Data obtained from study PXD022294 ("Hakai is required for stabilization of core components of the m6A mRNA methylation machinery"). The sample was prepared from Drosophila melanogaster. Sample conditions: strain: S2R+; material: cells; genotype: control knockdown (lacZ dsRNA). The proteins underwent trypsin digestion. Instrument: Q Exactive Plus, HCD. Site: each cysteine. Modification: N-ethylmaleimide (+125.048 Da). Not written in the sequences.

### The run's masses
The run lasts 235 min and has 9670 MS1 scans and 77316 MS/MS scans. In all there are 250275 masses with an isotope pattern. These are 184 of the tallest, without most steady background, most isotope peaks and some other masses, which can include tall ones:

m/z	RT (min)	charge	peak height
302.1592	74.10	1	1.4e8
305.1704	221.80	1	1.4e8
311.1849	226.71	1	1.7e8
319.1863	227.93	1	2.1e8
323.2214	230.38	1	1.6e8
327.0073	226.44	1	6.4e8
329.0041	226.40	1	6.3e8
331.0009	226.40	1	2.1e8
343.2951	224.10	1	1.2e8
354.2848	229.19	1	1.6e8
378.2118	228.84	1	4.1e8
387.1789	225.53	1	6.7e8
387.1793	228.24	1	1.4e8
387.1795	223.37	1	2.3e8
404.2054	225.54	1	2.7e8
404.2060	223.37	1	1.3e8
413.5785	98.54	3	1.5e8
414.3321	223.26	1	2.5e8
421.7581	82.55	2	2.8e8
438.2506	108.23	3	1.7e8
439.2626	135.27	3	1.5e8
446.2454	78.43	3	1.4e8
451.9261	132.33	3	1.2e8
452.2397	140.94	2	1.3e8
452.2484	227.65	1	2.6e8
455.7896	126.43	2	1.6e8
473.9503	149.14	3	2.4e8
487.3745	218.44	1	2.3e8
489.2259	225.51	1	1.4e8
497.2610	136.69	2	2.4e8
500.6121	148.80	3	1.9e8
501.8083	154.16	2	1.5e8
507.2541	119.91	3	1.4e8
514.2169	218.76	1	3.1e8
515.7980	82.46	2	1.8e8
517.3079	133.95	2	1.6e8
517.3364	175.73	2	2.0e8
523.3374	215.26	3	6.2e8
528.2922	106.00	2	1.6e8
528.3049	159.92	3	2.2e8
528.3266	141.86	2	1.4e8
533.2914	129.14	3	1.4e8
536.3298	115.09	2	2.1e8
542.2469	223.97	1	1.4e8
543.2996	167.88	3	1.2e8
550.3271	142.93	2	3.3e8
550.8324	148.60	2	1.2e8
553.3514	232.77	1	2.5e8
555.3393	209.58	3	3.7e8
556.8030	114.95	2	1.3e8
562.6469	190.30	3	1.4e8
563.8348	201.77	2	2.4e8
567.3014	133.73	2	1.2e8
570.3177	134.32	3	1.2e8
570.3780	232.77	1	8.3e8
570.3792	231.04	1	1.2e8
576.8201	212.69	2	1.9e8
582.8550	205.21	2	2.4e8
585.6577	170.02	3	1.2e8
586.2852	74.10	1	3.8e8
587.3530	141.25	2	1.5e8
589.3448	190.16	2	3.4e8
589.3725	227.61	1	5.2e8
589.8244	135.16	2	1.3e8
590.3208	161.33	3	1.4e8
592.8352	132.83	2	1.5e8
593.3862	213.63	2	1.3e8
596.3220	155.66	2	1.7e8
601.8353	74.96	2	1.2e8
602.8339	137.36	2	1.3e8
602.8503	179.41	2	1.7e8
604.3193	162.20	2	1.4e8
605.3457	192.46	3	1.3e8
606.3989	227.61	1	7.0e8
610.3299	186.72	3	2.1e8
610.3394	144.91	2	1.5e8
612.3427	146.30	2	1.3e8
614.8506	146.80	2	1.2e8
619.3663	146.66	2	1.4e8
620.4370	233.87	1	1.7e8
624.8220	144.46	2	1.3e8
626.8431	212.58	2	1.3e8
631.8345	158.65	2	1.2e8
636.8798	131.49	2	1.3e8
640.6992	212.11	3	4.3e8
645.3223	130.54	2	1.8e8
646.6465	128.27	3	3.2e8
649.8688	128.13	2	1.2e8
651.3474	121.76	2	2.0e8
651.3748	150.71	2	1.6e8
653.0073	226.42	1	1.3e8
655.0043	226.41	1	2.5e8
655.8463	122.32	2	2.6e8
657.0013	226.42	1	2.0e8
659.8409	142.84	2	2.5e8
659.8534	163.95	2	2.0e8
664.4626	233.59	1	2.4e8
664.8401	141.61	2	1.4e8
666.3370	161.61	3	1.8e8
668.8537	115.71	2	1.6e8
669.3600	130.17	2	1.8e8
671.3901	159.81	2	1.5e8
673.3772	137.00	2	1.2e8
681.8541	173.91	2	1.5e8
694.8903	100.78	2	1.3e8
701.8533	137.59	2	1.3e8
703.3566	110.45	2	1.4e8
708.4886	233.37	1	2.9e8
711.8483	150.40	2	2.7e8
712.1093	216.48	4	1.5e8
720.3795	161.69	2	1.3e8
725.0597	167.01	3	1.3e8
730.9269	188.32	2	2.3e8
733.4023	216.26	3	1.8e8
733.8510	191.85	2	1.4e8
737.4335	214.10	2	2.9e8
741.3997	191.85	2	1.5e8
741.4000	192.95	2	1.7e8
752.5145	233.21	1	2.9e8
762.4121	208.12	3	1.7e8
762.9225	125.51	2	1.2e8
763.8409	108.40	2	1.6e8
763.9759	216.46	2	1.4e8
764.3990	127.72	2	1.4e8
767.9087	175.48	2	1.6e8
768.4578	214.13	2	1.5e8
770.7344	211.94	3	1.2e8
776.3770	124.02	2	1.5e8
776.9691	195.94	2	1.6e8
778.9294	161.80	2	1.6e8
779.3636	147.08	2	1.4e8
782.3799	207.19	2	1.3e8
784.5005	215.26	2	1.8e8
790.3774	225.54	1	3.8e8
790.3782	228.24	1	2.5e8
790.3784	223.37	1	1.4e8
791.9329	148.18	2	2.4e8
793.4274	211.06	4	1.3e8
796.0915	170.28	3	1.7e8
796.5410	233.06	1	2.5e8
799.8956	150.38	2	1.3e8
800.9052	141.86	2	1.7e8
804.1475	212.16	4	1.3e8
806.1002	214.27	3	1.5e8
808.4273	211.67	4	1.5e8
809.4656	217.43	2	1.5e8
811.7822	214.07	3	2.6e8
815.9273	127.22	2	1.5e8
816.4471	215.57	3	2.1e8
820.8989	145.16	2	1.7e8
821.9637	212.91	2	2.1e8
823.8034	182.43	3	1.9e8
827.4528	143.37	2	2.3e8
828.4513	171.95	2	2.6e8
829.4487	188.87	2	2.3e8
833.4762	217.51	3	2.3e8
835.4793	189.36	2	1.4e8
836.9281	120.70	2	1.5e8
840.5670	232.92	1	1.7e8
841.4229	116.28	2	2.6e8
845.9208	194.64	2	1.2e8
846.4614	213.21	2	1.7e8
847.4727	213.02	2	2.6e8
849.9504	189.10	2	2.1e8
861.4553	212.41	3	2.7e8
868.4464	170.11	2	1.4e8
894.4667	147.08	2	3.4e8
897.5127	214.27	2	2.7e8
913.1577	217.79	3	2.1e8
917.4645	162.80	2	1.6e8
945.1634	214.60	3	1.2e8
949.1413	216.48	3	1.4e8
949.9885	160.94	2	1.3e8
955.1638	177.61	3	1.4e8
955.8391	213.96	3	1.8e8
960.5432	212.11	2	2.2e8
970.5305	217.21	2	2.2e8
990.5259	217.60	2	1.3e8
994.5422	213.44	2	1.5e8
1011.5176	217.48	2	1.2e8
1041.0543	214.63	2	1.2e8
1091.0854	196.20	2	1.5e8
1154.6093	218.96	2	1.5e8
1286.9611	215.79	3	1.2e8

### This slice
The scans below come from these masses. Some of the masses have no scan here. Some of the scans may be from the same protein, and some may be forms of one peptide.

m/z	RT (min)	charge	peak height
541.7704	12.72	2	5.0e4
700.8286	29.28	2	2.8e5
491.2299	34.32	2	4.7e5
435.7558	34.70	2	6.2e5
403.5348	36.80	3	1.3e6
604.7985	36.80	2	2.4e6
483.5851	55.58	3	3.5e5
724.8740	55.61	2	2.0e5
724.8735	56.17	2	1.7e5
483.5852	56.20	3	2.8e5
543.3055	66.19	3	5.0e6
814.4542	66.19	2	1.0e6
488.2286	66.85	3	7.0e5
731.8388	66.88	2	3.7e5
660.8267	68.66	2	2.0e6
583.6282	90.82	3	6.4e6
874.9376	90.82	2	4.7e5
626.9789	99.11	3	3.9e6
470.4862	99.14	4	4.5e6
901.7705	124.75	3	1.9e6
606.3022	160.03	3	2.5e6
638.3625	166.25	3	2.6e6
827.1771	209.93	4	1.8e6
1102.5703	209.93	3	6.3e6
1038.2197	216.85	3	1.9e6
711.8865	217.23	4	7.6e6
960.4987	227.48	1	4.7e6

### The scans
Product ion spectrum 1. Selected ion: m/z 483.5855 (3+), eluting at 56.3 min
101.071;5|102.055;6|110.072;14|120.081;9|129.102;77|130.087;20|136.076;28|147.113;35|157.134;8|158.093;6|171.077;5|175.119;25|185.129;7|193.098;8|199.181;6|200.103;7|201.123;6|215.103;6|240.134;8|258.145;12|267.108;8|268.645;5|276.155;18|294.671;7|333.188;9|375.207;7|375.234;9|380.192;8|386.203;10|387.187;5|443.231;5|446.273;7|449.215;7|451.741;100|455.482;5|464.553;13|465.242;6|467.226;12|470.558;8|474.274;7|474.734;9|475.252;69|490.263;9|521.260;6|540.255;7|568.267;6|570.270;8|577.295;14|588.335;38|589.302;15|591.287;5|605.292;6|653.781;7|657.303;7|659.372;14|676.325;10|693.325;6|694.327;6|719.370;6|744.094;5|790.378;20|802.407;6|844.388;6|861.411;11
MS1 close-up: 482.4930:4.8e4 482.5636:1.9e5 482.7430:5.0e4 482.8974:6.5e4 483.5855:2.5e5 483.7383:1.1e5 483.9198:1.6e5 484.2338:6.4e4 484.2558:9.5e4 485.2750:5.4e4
Putative peptide: KM[+15.9949]VVDSNALAQEK [near certain, 99%]
Source protein: Protein mini spindles (msps, Q9VEZ3)
Annotation: imm. Q (101.07) | imm. E (102.06) | y1-H2O (129.10) | y1-NH3 (130.09) | y1 (147.11) | y2-H2O (258.15) | y2 (276.16) | y5++ (294.67) | b3 (375.21) | y3-H2O (386.20) | y3-NH3 (387.19) | b4 (474.27) | y4 (475.25) | y5 (588.34) | b5 (589.30) | y6 (659.37) | b7 (790.38) | b8-NH3 (844.39) | b8 (861.41)

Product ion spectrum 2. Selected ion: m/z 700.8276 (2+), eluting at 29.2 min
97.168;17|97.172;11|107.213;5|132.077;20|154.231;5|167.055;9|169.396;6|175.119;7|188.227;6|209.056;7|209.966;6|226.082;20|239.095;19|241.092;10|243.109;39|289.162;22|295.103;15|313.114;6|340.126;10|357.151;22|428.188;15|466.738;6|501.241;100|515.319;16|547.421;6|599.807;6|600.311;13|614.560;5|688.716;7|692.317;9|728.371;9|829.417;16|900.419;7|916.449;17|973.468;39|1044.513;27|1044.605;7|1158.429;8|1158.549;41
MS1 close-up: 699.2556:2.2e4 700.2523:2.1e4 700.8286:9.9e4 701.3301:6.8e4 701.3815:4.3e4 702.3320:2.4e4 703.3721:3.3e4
Putative peptide: NQNAGSTQVPDNR [near certain, 99%]
Source protein: a variant or close relative of Protein mini spindles (msps, Q9VEZ3)
Annotation: y1 (175.12) | b2-NH3 (226.08) | b2 (243.11) | y2 (289.16) | b3-NH3 (340.13) | b3 (357.15) | b4 (428.19) | y4 (501.24) | y5 (600.31) | precursor-NH3++ (692.32) | y6 (728.37) | y7 (829.42) | b9 (900.42) | y8 (916.45) | y9 (973.47) | y10 (1044.51) | y11 (1158.55)

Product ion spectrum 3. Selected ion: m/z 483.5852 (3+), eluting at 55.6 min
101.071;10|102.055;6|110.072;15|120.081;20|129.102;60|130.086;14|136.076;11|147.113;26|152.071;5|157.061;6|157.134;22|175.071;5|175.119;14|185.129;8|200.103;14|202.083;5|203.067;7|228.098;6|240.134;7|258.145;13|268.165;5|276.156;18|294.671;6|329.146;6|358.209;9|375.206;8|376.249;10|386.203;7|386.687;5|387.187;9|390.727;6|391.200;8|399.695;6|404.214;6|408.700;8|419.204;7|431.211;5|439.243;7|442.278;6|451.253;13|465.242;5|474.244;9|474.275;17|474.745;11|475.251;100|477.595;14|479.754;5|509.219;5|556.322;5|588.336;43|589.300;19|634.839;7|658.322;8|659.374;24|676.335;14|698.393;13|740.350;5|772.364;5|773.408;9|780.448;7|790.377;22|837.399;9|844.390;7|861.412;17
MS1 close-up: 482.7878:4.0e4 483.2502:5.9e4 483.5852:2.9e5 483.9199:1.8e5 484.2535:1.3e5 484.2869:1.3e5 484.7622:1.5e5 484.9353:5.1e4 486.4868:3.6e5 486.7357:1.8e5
Same precursor as scan 1. The peaks in common include that scan's b7, b8, y1, y2, y4, y5, y5++ and y6.
Putative peptide: KM[+15.9949]VVDSNALAQEK [near certain, 99%]
Source protein: Protein mini spindles (msps, Q9VEZ3)
Annotation: imm. Q (101.07) | imm. E (102.06) | y1-H2O (129.10) | y1-NH3 (130.09) | y1 (147.11) | int(AL-CO) (157.13) | int(DS-CO) (175.07) | int(AL) (185.13) | int(AQ) (200.10) | int(SN) (202.08) | int(DS) (203.07) | y2-H2O (258.15) | y2 (276.16) | y5++ (294.67) | int(AQE) (329.15) | b3 (375.21) | y3-H2O (386.20) | b7-H2O++ (386.69) | y3-NH3 (387.19) | y3 (404.21) | b8++ (431.21) | b4 (474.28) | y4 (475.25) | y5 (588.34) | b5 (589.30) | b6-H2O (658.32) | y6 (659.37) | b6 (676.34) | b7-H2O (772.36) | y7 (773.41) | b7 (790.38) | b8-NH3 (844.39) | b8 (861.41)

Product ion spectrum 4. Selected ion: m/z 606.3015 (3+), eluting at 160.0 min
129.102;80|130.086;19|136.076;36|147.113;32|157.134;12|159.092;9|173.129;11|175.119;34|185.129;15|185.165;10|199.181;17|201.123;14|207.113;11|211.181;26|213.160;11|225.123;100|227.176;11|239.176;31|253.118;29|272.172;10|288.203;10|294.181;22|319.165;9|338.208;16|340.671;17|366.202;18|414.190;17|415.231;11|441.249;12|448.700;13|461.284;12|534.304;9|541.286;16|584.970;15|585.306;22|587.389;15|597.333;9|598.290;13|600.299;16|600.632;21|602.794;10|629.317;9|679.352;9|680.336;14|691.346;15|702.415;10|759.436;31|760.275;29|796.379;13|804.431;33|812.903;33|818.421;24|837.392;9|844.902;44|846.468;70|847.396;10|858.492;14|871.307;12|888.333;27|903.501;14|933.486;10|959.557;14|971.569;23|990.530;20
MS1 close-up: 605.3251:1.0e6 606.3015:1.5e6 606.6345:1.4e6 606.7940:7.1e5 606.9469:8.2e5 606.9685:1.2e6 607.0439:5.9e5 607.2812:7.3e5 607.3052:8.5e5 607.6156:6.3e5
Putative peptide: KPDTTHM[+15.9949]SVLSYFFK [near certain, 99%]
Source protein: Thioredoxin-related transmembrane protein 1 (Dmel\CG5554, A0A0B4LHC9)
Annotation: y1-H2O (129.10) | y1-NH3 (130.09) | imm. Y (136.08) | y1 (147.11) | y2 (294.18) | b6++ (340.67) | b7++ (414.19) | y3 (441.25) | b8-H2O++ (448.70) | precursor-CH4SO+++ (584.97) | precursor-CH4SO+++ iso1 (585.31) | b11-H2O++ (598.29) | precursor-H2O+++ (600.30) | precursor-NH3+++ (600.63) | b6 (680.34) | y5 (691.35) | y13++ (796.38) | y6 (804.43) | y14-CH4SO++ (812.90) | y14++ (844.90) | y7 (903.50) | y8 (990.53)

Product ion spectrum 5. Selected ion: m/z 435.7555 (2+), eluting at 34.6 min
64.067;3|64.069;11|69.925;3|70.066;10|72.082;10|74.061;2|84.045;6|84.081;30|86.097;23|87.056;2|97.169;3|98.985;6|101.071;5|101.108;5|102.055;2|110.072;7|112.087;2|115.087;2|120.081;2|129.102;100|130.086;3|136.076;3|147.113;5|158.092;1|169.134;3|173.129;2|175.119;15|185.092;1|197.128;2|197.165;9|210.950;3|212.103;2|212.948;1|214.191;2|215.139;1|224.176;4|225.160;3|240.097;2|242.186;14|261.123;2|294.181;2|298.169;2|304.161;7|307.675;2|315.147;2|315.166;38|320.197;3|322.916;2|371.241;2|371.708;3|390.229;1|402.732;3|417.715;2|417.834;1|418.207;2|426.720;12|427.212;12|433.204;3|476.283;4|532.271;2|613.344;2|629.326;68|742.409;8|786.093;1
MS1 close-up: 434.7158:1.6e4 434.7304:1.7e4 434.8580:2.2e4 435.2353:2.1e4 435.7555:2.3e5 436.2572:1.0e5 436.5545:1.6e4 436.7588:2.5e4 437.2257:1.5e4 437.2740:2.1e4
Putative peptide: KLPVEER [near certain, 99%]
Source protein: Protein mini spindles (msps, Q9VEZ3)
Annotation: imm. P (70.07) | imm. V (72.08) | imm. E-H2O (84.05) | imm. K-NH3 (84.08) | imm. L/I (86.10) | a1 (101.11) | imm. E (102.06) | imm. R-NH3 (112.09) | y1-NH3 (158.09) | int(PV-CO) (169.13) | y1 (175.12) | int(PV) (197.13) | a2 (214.19) | b2-H2O (224.18) | b2-NH3 (225.16) | b2 (242.19) | y2 (304.16) | y5++ (315.17) | y6++ (371.71) | y3 (433.20) | y4 (532.27) | y5 (629.33) | y6 (742.41)

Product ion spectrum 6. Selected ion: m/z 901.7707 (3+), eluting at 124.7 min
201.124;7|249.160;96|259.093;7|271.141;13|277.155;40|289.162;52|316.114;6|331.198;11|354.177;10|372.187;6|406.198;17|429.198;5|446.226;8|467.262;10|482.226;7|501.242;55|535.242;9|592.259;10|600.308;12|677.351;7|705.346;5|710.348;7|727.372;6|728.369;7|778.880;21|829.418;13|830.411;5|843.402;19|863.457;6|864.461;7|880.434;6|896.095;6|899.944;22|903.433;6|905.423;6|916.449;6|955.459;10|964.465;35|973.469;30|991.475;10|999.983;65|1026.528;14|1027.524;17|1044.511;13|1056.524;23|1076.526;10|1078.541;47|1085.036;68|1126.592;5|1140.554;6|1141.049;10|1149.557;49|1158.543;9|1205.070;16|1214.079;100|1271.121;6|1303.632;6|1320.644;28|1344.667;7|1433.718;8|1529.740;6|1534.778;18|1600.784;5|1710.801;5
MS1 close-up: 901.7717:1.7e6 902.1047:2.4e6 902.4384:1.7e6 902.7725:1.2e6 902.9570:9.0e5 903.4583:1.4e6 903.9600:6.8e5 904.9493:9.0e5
Compared with scan 2, this peptide measures about 1302.65 Da heavier. Shared peaks include that scan's y4, y5, y6, y7, y8, y9, y10 and y11.
Putative peptide: YIEEGLAEIERNQNAGSTQVPDNR [near certain, 99%]
Source protein: a variant or close relative of Protein mini spindles (msps, Q9VEZ3)
Annotation: a2 (249.16) | int(EE) (259.09) | b2 (277.16) | y2 (289.16) | int(EEG) (316.11) | b3 (406.20) | int(IEEG) (429.20) | y4 (501.24) | b4 (535.24) | b5 (592.26) | y5 (600.31) | a6 (677.35) | b6 (705.35) | y6 (728.37) | y14++ (778.88) | y7 (829.42) | y15++ (843.40) | precursor-NH3+++ (896.10) | y16++ (899.94) | b8 (905.42) | y8 (916.45) | y9-H2O (955.46) | y17++ (964.47) | y9 (973.47) | y18-NH3++ (991.48) | y18++ (999.98) | y10 (1044.51) | y19++ (1056.52) | y20-NH3++ (1076.53) | y20++ (1085.04) | y21-NH3++ (1141.05) | y21++ (1149.56) | y11 (1158.54) | y22-H2O++ (1205.07) | y22++ (1214.08)

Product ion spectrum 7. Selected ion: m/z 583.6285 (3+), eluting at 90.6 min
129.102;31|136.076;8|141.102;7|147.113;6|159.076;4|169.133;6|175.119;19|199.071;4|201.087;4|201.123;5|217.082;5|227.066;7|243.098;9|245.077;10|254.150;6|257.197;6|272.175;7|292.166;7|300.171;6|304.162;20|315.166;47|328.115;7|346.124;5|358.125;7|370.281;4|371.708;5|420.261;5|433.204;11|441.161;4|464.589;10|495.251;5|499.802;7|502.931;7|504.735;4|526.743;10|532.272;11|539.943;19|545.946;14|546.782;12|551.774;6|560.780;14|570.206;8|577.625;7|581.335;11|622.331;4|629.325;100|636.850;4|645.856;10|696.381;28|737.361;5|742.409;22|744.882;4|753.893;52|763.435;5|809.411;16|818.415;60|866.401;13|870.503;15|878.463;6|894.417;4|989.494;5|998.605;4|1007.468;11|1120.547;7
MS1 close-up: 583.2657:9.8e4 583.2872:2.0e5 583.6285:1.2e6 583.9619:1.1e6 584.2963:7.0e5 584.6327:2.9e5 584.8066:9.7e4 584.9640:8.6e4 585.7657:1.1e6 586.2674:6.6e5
Against scan 5, this peptide measures about 878.37 Da heavier. Shared peaks include scan 5's y1, y2, y3, y4, y5, y5++, y6 and y6++. Moved by the same mass: scan 5's b2 to 1120.55 (b9 here).
Putative peptide: [+42.0106]-AEDTEYKKLPVEER [near certain, 99%]
Source protein: Protein mini spindles (msps, Q9VEZ3)
Annotation: imm. Y (136.08) | y1 (175.12) | int(DT-H2O) (199.07) | int(DT) (217.08) | int(ED-H2O) (227.07) | b2 (243.10) | int(ED) (245.08) | int(KK) (257.20) | int(YK) (292.17) | y2 (304.16) | y5++ (315.17) | int(EDT-H2O) (328.12) | int(EDT) (346.12) | b3 (358.13) | int(KKL) (370.28) | y6++ (371.71) | int(YKK) (420.26) | y3 (433.20) | b4-H2O (441.16) | y11+++ (464.59) | y8++ (499.80) | y12+++ (502.93) | y4 (532.27) | y13+++ (545.95) | b9-H2O++ (551.77) | b9++ (560.78) | b5-H2O (570.21) | precursor-H2O+++ (577.63) | y9++ (581.34) | y5 (629.33) | y10-H2O++ (636.85) | y10++ (645.86) | y11++ (696.38) | y6 (742.41) | y12-H2O++ (744.88) | y12++ (753.89) | y13-H2O++ (809.41) | y13++ (818.42) | y7 (870.50) | y8 (998.61) | b8 (1007.47) | b9 (1120.55)

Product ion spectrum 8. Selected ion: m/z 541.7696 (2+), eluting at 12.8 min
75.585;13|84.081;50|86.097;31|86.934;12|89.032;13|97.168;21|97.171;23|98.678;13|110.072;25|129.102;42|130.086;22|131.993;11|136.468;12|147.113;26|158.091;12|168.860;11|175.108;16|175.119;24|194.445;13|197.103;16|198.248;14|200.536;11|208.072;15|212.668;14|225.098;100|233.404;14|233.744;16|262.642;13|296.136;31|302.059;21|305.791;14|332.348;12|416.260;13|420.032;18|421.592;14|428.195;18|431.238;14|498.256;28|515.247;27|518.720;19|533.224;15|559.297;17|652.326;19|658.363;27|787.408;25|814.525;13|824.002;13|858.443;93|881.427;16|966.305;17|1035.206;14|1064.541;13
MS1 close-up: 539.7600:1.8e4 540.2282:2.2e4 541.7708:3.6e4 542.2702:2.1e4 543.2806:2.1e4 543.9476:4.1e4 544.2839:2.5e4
Putative peptide: SHAEVQNAAR [near certain, 99%]
Source protein: Iron-sulfur clusters transporter ABCB7, mitochondrial (ABCB7, Q9W0C5)
Annotation: imm. H (110.07) | y1-NH3 (158.09) | y1 (175.12) | a2 (197.10) | b2 (225.10) | b3 (296.14) | y4 (431.24) | y9++ (498.26) | y5 (559.30) | y6 (658.36) | y7 (787.41) | y8 (858.44)

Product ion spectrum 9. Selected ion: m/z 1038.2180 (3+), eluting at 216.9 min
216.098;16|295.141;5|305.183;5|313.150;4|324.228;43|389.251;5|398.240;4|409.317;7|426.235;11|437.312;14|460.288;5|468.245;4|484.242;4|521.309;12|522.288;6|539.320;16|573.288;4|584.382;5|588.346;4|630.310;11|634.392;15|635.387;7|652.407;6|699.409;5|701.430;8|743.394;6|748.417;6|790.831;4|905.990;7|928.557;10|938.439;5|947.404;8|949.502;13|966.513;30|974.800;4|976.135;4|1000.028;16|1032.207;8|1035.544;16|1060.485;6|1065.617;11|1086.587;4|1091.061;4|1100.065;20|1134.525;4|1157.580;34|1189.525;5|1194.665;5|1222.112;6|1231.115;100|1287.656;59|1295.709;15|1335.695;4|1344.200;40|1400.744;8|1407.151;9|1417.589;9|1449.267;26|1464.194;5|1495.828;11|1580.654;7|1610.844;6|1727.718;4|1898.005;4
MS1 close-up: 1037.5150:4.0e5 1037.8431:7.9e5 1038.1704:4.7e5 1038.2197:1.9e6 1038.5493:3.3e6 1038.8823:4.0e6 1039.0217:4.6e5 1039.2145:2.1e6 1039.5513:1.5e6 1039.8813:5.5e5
Putative peptide: NTPILIFDEATSSLDSITEHNILQALTR [very likely, 90%]
Source protein: Iron-sulfur clusters transporter ABCB7, mitochondrial (ABCB7, Q9W0C5)
Annotation: b2 (216.10) | b3-H2O (295.14) | b3 (313.15) | int(PIL) (324.23) | y3 (389.25) | a4 (398.24) | b4 (426.24) | int(PILI) (437.31) | y4 (460.29) | b5-H2O (521.31) | b5-NH3 (522.29) | b5 (539.32) | int(PILIF) (584.38) | y5 (588.35) | b6-H2O (634.39) | b6 (652.41) | int(PILIFD) (699.41) | y6 (701.43) | y13++ (748.42) | y16++ (905.99) | y8 (928.56) | y17++ (949.50) | y26+++ (966.51) | y18++ (1000.03) | precursor-H2O+++ (1032.21) | y19++ (1035.54) | y9 (1065.62) | y20-H2O++ (1091.06) | y20++ (1100.07) | y21++ (1157.58) | y10 (1194.67) | y22-H2O++ (1222.11) | y22++ (1231.12) | y23++ (1287.66) | y11 (1295.71) | y24-NH3++ (1335.70) | y24++ (1344.20) | y25++ (1400.74) | y26++ (1449.27) | y13 (1495.83) | y14 (1610.84) | y17 (1898.01)

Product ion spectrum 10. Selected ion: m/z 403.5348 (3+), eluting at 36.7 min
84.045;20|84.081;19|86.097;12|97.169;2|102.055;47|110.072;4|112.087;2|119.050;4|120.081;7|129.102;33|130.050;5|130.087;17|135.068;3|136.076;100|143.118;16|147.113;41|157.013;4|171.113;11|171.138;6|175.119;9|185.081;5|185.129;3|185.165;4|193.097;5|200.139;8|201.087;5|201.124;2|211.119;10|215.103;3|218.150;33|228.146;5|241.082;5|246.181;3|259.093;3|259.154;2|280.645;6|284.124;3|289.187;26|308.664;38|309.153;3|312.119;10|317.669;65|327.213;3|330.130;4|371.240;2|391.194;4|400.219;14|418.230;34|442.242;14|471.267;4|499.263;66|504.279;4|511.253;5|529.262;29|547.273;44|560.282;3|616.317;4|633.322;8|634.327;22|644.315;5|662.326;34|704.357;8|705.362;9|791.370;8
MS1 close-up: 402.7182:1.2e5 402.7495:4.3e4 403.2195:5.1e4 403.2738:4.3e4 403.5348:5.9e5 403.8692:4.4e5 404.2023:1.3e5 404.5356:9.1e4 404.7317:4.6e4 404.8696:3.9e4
Putative peptide: ARVDGYEEAAK [near certain, 99%]
Source protein: Protein mini spindles (msps, Q9VEZ3)
Annotation: imm. E-H2O (84.05) | imm. K-NH3 (84.08) | imm. E (102.06) | imm. R-NH3 (112.09) | y1-H2O (129.10) | y1-NH3 (130.09) | imm. Y (136.08) | y1 (147.11) | y2-H2O (200.14) | int(EA) (201.09) | y2-NH3 (201.12) | b2-NH3 (211.12) | int(VD) (215.10) | y2 (218.15) | b2 (228.15) | int(EE-H2O) (241.08) | int(EE) (259.09) | y3 (289.19) | int(EEA-H2O) (312.12) | b3 (327.21) | int(EEA) (330.13) | y4-H2O (400.22) | y4 (418.23) | b4 (442.24) | a5 (471.27) | b5 (499.26) | y5-H2O (529.26) | y5 (547.27) | a6 (634.33) | b6-H2O (644.32) | b6 (662.33) | b7 (791.37)

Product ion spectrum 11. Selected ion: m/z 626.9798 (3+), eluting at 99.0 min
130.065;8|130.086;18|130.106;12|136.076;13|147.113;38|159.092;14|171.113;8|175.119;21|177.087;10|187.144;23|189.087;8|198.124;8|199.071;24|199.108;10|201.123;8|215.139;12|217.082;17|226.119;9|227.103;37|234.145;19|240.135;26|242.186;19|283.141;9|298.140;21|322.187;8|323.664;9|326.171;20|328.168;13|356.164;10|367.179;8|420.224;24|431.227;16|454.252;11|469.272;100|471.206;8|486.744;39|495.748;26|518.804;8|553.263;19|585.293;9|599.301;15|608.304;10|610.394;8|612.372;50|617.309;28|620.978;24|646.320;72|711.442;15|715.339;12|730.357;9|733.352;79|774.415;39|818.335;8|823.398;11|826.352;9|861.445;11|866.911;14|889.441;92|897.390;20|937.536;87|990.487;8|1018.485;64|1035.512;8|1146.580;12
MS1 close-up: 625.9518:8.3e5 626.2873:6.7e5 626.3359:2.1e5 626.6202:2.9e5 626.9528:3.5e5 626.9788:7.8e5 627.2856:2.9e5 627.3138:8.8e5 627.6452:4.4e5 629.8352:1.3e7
Putative peptide: IFRELDDEKSPEWSK [near certain, 99%]
Source protein: Protein mini spindles (msps, Q9VEZ3)
Annotation: y1-NH3 (130.09) | y1 (147.11) | imm. W (159.09) | int(PE-CO) (199.11) | int(PE) (227.10) | y2 (234.15) | y5++ (323.66) | y6++ (367.18) | y3 (420.22) | y7++ (431.23) | y8-H2O++ (486.74) | y8++ (495.75) | y9++ (553.26) | b10-H2O++ (608.30) | b10++ (617.31) | precursor-H2O+++ (620.98) | y5 (646.32) | y6-H2O (715.34) | b12++ (730.36) | y6 (733.35) | b6 (774.42) | b13++ (823.40) | y7 (861.45) | b14++ (866.91) | b7 (889.44) | y8 (990.49) | b8 (1018.49) | b9 (1146.58)

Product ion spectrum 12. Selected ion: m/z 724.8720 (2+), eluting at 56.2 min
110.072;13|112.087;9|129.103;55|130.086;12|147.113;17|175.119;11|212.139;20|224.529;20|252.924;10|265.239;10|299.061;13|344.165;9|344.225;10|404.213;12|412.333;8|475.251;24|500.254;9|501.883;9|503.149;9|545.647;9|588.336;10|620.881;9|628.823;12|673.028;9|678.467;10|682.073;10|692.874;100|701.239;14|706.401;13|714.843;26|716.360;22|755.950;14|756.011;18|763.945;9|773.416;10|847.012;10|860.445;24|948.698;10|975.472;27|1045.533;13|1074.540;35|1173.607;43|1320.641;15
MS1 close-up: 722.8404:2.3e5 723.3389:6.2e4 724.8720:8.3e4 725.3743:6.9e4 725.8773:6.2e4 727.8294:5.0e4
Same neutral mass as scan 3, at another charge. Recurring here: scan 3's y1, y3, y4, y5 and y7.
Putative peptide: KM[+15.9949]VVDSNALAQEK [near certain, 99%]
Source protein: Protein mini spindles (msps, Q9VEZ3)
Annotation: y1-H2O (129.10) | y1-NH3 (130.09) | y1 (147.11) | b2-CH4SO (212.14) | y3 (404.21) | y4 (475.25) | y5 (588.34) | precursor-CH4SO++ (692.87) | precursor-NH3++ (716.36) | y7 (773.42) | y8 (860.45) | y9 (975.47) | b10 (1045.53) | y10 (1074.54) | y12 (1320.64)

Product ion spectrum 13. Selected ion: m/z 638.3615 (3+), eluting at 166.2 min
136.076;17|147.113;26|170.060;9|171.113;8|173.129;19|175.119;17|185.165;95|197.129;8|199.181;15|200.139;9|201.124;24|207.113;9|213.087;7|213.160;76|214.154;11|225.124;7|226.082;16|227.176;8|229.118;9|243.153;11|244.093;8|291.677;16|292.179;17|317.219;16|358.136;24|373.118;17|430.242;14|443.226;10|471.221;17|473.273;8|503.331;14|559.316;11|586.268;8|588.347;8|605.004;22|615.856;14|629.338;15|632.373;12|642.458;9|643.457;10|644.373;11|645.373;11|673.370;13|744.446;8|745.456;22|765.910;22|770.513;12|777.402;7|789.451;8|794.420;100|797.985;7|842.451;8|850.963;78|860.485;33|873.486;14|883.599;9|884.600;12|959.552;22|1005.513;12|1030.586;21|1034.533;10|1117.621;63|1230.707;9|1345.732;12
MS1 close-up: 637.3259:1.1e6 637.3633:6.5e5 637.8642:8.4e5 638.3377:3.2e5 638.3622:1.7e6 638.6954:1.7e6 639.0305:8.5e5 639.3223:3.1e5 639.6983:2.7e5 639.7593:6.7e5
Putative peptide: VLIGGQDISAVDLESLRK [near certain, 99%]
Source protein: Iron-sulfur clusters transporter ABCB7, mitochondrial (ABCB7, Q9W0C5)
Annotation: y1 (147.11) | int(IG) (171.11) | int(IS-CO) (173.13) | a2 (185.17) | int(LI-CO) (199.18) | y3-NH3++ (200.14) | int(IS) (201.12) | b2 (213.16) | int(LI) (227.18) | int(DI) (229.12) | int(QD) (244.09) | int(GGQD) (358.14) | y4 (503.33) | y10++ (559.32) | y11++ (615.86) | y5 (632.37) | y12++ (673.37) | y6 (745.46) | y14++ (765.91) | y15++ (794.42) | y16-NH3++ (842.45) | y16++ (850.96) | y7 (860.49) | y8 (959.55) | y9 (1030.59) | y10 (1117.62) | y11 (1230.71) | y12 (1345.73)

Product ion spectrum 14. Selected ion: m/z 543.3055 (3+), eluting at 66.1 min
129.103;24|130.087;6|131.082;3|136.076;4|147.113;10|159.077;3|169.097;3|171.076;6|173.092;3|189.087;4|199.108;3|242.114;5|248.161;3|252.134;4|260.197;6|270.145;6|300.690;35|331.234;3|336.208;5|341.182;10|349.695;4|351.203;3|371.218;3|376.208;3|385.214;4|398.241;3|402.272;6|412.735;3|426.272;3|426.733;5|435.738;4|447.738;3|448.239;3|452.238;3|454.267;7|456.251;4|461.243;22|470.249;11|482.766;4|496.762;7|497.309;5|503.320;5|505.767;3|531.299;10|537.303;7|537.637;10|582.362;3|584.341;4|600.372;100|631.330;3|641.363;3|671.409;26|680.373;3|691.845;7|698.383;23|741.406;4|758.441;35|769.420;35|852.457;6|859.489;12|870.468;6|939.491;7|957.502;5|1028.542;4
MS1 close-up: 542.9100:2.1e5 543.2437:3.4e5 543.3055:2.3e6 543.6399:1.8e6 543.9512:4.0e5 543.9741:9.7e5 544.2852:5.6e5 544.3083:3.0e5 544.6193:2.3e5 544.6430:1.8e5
Putative peptide: KPATVSGGATSAPTAALK [near certain, 99%]
Source protein: a variant or close relative of Protein mini spindles (msps, Q9VEZ3)
Annotation: y1-H2O (129.10) | y1-NH3 (130.09) | int(SA-CO) (131.08) | y1 (147.11) | int(SA) (159.08) | int(PA) (169.10) | int(TS-H2O) (171.08) | int(AT) (173.09) | int(TS) (189.09) | int(PT) (199.11) | int(PAT-H2O) (252.13) | y2 (260.20) | int(PAT) (270.15) | y6++ (300.69) | y3 (331.23) | y7++ (336.21) | b8-NH3++ (341.18) | b8++ (349.70) | b9-H2O++ (376.21) | b9++ (385.21) | b4 (398.24) | y4 (402.27) | b10-H2O++ (426.73) | b10++ (435.74) | int(PTAAL) (454.27) | b11-H2O++ (470.25) | b5 (497.31) | y5 (503.32) | b12-H2O++ (505.77) | precursor-H2O+++ (537.30) | precursor-H2O+++ iso1 (537.64) | y6-H2O (582.36) | b6 (584.34) | y6 (600.37) | b7 (641.36) | y7 (671.41) | b8-H2O (680.37) | b8 (698.38) | b17++ (741.41) | y8 (758.44) | b9 (769.42) | b10-H2O (852.46) | y9 (859.49) | b10 (870.47) | b11-H2O (939.49) | b11 (957.50) | b12 (1028.54)

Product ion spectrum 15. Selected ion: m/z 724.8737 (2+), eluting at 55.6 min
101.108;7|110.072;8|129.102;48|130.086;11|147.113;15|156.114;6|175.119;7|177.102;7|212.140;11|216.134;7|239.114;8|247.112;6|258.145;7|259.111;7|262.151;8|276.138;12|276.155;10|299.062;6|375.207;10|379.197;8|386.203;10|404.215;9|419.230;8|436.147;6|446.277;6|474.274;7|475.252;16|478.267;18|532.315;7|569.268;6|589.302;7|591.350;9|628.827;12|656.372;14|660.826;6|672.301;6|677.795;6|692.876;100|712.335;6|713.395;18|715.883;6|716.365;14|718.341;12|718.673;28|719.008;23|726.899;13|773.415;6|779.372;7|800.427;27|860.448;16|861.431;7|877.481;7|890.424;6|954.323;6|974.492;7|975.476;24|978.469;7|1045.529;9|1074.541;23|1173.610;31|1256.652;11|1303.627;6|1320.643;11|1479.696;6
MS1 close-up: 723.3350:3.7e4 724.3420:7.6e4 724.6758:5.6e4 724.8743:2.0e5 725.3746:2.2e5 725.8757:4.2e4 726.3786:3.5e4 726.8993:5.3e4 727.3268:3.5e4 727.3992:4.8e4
The same neutral mass as scan 3, at another charge and at about the same time. Recurring here: that scan's b3, b4, b5, y1, y2, y3, y4 and y7.
Putative peptide: KM[+15.9949]VVDSNALAQEK [near certain, 99%]
Source protein: Protein mini spindles (msps, Q9VEZ3)
Annotation: a1 (101.11) | y1-H2O (129.10) | y1-NH3 (130.09) | y1 (147.11) | b2-CH4SO (212.14) | y2-H2O (258.15) | b2-NH3 (259.11) | b2 (276.14) | y2 (276.16) | b3 (375.21) | y3-H2O (386.20) | y3 (404.22) | a4 (446.28) | b4 (474.27) | y4 (475.25) | b5 (589.30) | y12-CH4SO++ (628.83) | y12++ (660.83) | precursor-CH4SO++ (692.88) | precursor-NH3++ (716.37) | y7 (773.42) | y8 (860.45) | b9 (974.49) | y9 (975.48) | b10 (1045.53) | y10 (1074.54) | y12-CH4SO (1256.65) | y12-NH3 (1303.63) | y12 (1320.64)

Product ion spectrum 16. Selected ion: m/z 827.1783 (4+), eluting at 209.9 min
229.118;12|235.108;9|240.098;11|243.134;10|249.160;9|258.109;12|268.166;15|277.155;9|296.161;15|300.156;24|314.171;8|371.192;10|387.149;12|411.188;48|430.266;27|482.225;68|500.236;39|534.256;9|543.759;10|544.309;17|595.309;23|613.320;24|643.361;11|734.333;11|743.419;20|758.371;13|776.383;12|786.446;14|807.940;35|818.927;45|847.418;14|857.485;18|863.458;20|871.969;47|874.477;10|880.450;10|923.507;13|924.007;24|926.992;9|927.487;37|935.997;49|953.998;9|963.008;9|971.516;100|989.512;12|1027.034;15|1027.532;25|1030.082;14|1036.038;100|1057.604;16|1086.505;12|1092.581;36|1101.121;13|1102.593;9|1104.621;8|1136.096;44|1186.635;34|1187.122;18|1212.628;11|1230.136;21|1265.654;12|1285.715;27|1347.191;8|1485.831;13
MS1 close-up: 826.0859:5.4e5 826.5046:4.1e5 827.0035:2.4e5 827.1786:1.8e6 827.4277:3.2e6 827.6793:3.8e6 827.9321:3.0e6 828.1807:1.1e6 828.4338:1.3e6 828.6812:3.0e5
Putative peptide: EAIDAIYASTSLEAQQESIVESLANKNPSVK [very likely, 90%]
Source protein: a variant or close relative of Protein mini spindles (msps, Q9VEZ3)
Annotation: int(ID) (229.12) | int(YA) (235.11) | int(QE-H2O) (240.10) | int(LE) (243.13) | int(IY-CO) (249.16) | int(QE) (258.11) | int(IY) (277.16) | b3-H2O (296.16) | int(AID) (300.16) | b3 (314.17) | int(AIDA) (371.19) | b4-H2O (411.19) | y4 (430.27) | b5-H2O (482.23) | b5 (500.24) | y5 (544.31) | b6-H2O (595.31) | b6 (613.32) | y12++ (643.36) | y14++ (743.42) | b7-H2O (758.37) | b7 (776.38) | y7 (786.45) | y15++ (807.94) | b8 (847.42) | y8 (857.49) | y16-NH3++ (863.46) | y16++ (871.97) | y17-H2O++ (926.99) | y17-NH3++ (927.49) | y17++ (936.00) | y18-NH3++ (963.01) | y18++ (971.52) | y19-H2O++ (1027.03) | y19-NH3++ (1027.53) | y19++ (1036.04) | y10 (1057.60) | y20++ (1092.58) | y21++ (1136.10) | y11 (1186.64) | y23++ (1230.14) | y24++ (1265.65) | y12 (1285.72) | y25++ (1347.19) | y14 (1485.83)

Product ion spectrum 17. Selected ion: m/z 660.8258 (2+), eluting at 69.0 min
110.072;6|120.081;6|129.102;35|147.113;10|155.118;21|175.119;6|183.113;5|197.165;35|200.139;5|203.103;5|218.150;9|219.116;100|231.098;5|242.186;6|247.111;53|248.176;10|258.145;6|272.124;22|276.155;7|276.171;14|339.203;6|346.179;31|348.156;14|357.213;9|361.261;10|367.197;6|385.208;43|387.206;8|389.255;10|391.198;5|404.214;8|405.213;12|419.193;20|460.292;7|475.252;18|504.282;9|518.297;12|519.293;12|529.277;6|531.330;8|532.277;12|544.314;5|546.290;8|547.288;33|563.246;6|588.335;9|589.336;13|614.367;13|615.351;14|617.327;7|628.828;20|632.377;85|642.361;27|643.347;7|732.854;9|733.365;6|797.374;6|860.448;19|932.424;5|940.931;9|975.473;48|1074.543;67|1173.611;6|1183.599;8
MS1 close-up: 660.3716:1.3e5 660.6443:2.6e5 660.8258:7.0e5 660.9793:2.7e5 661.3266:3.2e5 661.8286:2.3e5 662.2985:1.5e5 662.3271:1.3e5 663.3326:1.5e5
Against scan 12, the neutral mass is about 128.09 Da lighter. Recurring here: that scan's y1, y3, y4, y5, y8, y9 and y10.
Putative peptide: M[+15.9949]VVDSNALAQEK [near certain, 99%]
Source protein: Protein mini spindles (msps, Q9VEZ3)
Annotation: y1-H2O (129.10) | y1 (147.11) | b2-CH4SO (183.11) | a2 (219.12) | b2 (247.11) | y2-H2O (258.15) | y2 (276.16) | b3 (346.18) | y3 (404.21) | y4 (475.25) | y5 (588.34) | precursor-CH4SO++ (628.83) | y8 (860.45) | y9 (975.47) | y10 (1074.54) | y11 (1173.61)

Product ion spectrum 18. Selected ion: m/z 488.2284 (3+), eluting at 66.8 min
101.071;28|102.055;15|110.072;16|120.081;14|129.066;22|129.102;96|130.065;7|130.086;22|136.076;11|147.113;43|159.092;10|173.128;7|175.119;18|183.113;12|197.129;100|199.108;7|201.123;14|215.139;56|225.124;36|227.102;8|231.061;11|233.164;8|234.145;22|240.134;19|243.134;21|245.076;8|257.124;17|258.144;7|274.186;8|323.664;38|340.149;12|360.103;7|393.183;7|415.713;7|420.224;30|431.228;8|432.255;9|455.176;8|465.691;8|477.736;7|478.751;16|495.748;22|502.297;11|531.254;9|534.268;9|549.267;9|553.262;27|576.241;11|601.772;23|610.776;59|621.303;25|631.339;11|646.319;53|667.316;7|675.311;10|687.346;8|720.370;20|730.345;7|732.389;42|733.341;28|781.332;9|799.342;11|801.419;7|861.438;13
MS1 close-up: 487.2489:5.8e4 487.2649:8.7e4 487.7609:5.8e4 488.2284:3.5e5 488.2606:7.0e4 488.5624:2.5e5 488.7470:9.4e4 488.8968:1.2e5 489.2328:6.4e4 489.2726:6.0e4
Against scan 11, this peptide measures about 416.25 Da lighter. The peaks in common include scan 11's y1, y2, y3, y5, y5++, y7++, y8++ and y9++.
Putative peptide: ELDDEKSPEWSK [near certain, 99%]
Source protein: Protein mini spindles (msps, Q9VEZ3)
Annotation: a1 (102.06) | y1-H2O (129.10) | y1-NH3 (130.09) | y1 (147.11) | imm. W (159.09) | int(PE-CO) (199.11) | a2 (215.14) | b2-H2O (225.12) | int(PE) (227.10) | int(DD) (231.06) | y2 (234.15) | int(EK-H2O) (240.13) | b2 (243.13) | int(DE) (245.08) | int(EK) (258.14) | y5++ (323.66) | b3-H2O (340.15) | int(DDE) (360.10) | y3 (420.22) | y7++ (431.23) | b4-H2O (455.18) | y8++ (495.75) | y4-H2O (531.25) | y4 (549.27) | y9++ (553.26) | y10-H2O++ (601.77) | y10++ (610.78) | y5 (646.32) | y11++ (667.32) | b7-H2O (799.34)

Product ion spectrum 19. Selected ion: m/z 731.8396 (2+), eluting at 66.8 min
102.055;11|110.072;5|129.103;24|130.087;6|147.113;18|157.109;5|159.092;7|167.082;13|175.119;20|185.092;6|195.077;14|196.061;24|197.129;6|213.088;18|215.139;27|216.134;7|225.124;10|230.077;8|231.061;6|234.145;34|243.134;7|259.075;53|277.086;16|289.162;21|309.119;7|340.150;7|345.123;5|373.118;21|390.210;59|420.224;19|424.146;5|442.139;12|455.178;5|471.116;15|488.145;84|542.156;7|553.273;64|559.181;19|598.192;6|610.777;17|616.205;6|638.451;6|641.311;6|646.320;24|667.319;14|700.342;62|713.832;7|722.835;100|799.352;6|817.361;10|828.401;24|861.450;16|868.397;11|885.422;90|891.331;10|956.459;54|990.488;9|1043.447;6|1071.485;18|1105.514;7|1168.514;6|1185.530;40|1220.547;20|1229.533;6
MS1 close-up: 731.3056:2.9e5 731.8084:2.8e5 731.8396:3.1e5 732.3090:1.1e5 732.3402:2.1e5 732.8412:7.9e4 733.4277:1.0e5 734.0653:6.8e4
Same neutral mass as scan 18, in a different charge state and at about the same time. Shared peaks include that scan's b2, y1, y2, y3, y5, y10++ and y11++.
Putative peptide: ELDDEKSPEWSK [near certain, 99%]
Source protein: Protein mini spindles (msps, Q9VEZ3)
Annotation: a1 (102.06) | y1-H2O (129.10) | y1-NH3 (130.09) | y1 (147.11) | imm. W (159.09) | a2 (215.14) | y2-H2O (216.13) | b2-H2O (225.12) | y2 (234.15) | b2 (243.13) | b3-H2O (340.15) | y3 (420.22) | b4-H2O (455.18) | y10++ (610.78) | y5 (646.32) | y11++ (667.32) | precursor-H2O++ (722.84) | b7-H2O (799.35) | b7 (817.36) | y7 (861.45) | y8 (990.49) | b9 (1043.45) | y9 (1105.51) | y10 (1220.55) | b10 (1229.53)
Probable co-eluting peptide: EM[+15.9949]NDAGQFYTNR [z=2] - y1 (175.12) | b2 (277.09) | y2 (289.16) | y3 (390.21) | y4 (553.27) | y5 (700.34) | y6 (828.40) | y7 (885.42) | y8 (956.46) | y9 (1071.49) | y10 (1185.53)

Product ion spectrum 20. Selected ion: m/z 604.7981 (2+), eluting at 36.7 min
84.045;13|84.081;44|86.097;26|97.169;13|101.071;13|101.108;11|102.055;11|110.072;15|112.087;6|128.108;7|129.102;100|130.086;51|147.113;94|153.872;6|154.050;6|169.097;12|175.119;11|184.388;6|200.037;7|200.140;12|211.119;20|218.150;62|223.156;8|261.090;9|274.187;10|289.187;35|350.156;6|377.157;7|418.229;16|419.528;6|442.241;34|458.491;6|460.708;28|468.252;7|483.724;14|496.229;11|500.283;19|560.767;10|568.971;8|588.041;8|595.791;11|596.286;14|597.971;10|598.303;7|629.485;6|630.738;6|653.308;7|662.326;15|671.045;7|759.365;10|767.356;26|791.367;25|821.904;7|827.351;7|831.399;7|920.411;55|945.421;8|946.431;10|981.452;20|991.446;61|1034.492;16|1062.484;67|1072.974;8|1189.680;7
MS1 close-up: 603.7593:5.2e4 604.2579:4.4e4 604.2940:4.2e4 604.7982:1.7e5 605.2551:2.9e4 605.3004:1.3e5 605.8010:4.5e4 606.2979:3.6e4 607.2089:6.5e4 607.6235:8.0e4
The same neutral mass as scan 10, at another charge and at about the same time. The peaks in common include scan 10's b4, b6, b7, y1, y2, y3 and y4.
Putative peptide: ARVDGYEEAAK [near certain, 99%]
Source protein: Protein mini spindles (msps, Q9VEZ3)
Annotation: imm. E-H2O (84.05) | imm. K-NH3 (84.08) | imm. K (101.11) | imm. E (102.06) | imm. R-NH3 (112.09) | y1-H2O (129.10) | y1-NH3 (130.09) | y1 (147.11) | y2-H2O (200.14) | b2-NH3 (211.12) | y2 (218.15) | y3 (289.19) | y4 (418.23) | b4 (442.24) | b8++ (460.71) | b9++ (496.23) | y10-NH3++ (560.77) | precursor-H2O++ (595.79) | precursor-NH3++ (596.29) | b6 (662.33) | y7 (767.36) | b7 (791.37) | b8 (920.41) | y9 (981.45) | b9 (991.45) | a10 (1034.49) | b10 (1062.48)

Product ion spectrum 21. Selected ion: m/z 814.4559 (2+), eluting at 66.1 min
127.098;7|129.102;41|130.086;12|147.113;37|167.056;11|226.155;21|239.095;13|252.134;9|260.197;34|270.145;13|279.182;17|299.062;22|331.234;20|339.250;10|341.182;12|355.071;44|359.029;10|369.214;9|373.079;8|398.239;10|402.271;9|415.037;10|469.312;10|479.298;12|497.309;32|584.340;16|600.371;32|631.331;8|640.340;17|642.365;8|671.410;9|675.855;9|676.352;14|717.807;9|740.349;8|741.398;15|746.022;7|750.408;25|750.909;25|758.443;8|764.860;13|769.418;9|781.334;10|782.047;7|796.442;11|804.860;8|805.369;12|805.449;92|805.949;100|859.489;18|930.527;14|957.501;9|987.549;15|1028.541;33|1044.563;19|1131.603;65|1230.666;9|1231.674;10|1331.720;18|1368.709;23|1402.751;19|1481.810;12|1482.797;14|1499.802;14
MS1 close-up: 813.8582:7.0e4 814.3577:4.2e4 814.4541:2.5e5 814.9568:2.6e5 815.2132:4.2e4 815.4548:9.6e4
Same neutral mass as scan 14, in a different charge state and at about the same time. Recurring here: scan 14's y1, y2, y3, y4, y6, y7, y8 and y9.
Putative peptide: KPATVSGGATSAPTAALK [near certain, 99%]
Source protein: a variant or close relative of Protein mini spindles (msps, Q9VEZ3)
Annotation: y1-H2O (129.10) | y1-NH3 (130.09) | y1 (147.11) | b2 (226.16) | int(PAT-H2O) (252.13) | y2 (260.20) | int(PAT) (270.15) | b3-H2O (279.18) | y3 (331.23) | int(APTA) (341.18) | int(PATV) (369.21) | b4 (398.24) | y4 (402.27) | a5 (469.31) | b5-H2O (479.30) | b5 (497.31) | b6 (584.34) | y6 (600.37) | b15-H2O++ (640.34) | y7 (671.41) | b16-H2O++ (675.86) | b16-NH3++ (676.35) | b17++ (741.40) | y17++ (750.41) | y17++ iso1 (750.91) | y8 (758.44) | b9 (769.42) | precursor-H2O++ (805.45) | precursor-NH3++ (805.95) | y9 (859.49) | y10 (930.53) | b11 (957.50) | y11 (987.55) | b12 (1028.54) | y12 (1044.56) | y13 (1131.60) | y14 (1230.67) | y14 iso1 (1231.67) | y15 (1331.72) | b16 (1368.71) | y16 (1402.75) | b17 (1481.81) | y17 (1499.80)

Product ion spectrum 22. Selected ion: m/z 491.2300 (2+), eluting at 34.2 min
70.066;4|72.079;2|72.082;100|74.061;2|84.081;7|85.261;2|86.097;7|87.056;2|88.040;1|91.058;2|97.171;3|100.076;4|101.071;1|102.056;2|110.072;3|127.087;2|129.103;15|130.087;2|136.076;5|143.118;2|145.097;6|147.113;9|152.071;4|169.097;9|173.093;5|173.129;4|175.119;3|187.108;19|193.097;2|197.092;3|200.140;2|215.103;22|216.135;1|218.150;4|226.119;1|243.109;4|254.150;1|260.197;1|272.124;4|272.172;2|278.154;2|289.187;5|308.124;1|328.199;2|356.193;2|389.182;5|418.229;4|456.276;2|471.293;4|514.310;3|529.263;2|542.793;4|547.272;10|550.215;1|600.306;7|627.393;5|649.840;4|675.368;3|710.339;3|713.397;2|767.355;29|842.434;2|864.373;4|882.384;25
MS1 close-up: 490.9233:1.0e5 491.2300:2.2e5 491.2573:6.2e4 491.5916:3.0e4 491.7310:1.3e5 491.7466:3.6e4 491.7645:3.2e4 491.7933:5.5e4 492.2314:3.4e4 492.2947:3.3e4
Against scan 20, the neutral mass is about 227.14 Da lighter. Shared peaks include scan 20's y1, y2, y3, y4 and y7. Moved by the same mass: that scan's b4 to 215.10 (b2 here).
Putative peptide: VDGYEEAAK [near certain, 99%]
Source protein: Protein mini spindles (msps, Q9VEZ3)
Annotation: imm. V (72.08) | imm. K-NH3 (84.08) | imm. D (88.04) | imm. E (102.06) | y1-H2O (129.10) | y1-NH3 (130.09) | imm. Y (136.08) | y1 (147.11) | a2 (187.11) | b2-H2O (197.09) | y2-H2O (200.14) | b2 (215.10) | y2 (218.15) | b3 (272.12) | y3 (289.19) | y4 (418.23) | y5-H2O (529.26) | y5 (547.27) | y6 (710.34) | y7 (767.36) | y8-H2O (864.37) | y8 (882.38)

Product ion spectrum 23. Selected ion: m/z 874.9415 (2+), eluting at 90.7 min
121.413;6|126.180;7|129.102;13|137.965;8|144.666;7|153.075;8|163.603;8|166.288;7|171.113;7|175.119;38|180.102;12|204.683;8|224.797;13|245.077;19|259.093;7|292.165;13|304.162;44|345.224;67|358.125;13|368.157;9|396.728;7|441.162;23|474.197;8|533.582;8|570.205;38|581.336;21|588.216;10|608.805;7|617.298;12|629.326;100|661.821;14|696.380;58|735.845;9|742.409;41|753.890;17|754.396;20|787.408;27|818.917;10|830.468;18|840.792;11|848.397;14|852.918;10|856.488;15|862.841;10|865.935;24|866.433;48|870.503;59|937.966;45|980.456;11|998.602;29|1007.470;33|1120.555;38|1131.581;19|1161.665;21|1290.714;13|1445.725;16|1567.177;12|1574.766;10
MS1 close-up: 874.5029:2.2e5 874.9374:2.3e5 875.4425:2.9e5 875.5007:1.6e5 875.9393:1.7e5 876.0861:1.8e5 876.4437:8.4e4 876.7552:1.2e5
The same neutral mass as scan 7, in a different charge state and at about the same time. Recurring here: that scan's y2, y5, y6, y7, y8, y9++, y11++ and y12++.
Putative peptide: [+42.0106]-AEDTEYKKLPVEER [near certain, 99%]
Source protein: Protein mini spindles (msps, Q9VEZ3)
Annotation: y1 (175.12) | int(ED) (245.08) | int(EE) (259.09) | int(YK) (292.17) | y2 (304.16) | b3 (358.13) | b4-H2O (441.16) | b5-H2O (570.21) | y9++ (581.34) | b5 (588.22) | y5 (629.33) | y11++ (696.38) | y6 (742.41) | y12++ (753.89) | y12++ iso1 (754.40) | precursor-H2O++ (865.94) | precursor-NH3++ (866.43) | y7 (870.50) | y8 (998.60) | b8 (1007.47) | b9 (1120.56) | y9 (1161.67) | y10 (1290.71) | b12 (1445.73) | b13 (1574.77)

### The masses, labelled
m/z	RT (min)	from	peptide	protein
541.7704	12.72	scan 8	SHAEVQNAAR	ABCB7
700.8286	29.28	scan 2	NQNAGSTQVPDNR	a variant or close relative of msps
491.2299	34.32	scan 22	VDGYEEAAK	msps
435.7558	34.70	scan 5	KLPVEER	msps
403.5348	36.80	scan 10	ARVDGYEEAAK	msps
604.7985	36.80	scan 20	ARVDGYEEAAK	msps
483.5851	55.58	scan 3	KM[+15.9949]VVDSNALAQEK	msps
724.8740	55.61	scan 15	KM[+15.9949]VVDSNALAQEK	msps
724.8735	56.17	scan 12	KM[+15.9949]VVDSNALAQEK	msps
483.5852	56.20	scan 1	KM[+15.9949]VVDSNALAQEK	msps
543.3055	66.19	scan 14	KPATVSGGATSAPTAALK	a variant or close relative of msps
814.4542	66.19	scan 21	KPATVSGGATSAPTAALK	a variant or close relative of msps
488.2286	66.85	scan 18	ELDDEKSPEWSK	msps
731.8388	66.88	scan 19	ELDDEKSPEWSK	msps
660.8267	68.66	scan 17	M[+15.9949]VVDSNALAQEK	msps
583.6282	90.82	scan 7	[+42.0106]-AEDTEYKKLPVEER	msps
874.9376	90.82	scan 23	[+42.0106]-AEDTEYKKLPVEER	msps
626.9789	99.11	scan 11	IFRELDDEKSPEWSK	msps
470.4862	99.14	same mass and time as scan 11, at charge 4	IFRELDDEKSPEWSK	msps
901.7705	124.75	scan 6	YIEEGLAEIERNQNAGSTQVPDNR	a variant or close relative of msps
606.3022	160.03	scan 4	KPDTTHM[+15.9949]SVLSYFFK	Thioredoxin-related transmembrane protein 1 (A0A0B4LHC9)
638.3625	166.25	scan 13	VLIGGQDISAVDLESLRK	ABCB7
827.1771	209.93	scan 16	EAIDAIYASTSLEAQQESIVESLANKNPSVK	a variant or close relative of msps
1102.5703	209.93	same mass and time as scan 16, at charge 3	EAIDAIYASTSLEAQQESIVESLANKNPSVK	a variant or close relative of msps
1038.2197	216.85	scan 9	NTPILIFDEATSSLDSITEHNILQALTR	ABCB7
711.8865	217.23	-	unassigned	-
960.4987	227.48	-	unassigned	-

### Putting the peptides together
- Scans 1, 2, 3, 5, 6, 7, 10, 11, 12, 14, 15, 16, 17, 18, 19, 20, 21, 22 and 23: 12 peptides of Protein mini spindles (msps, Q9VEZ3) or of its close relatives.
- Scans 8, 9 and 13: 3 peptides of Iron-sulfur clusters transporter ABCB7, mitochondrial (ABCB7, Q9W0C5). These scans cover residues 542-559, 587-596 and 639-666 of its 743 residues.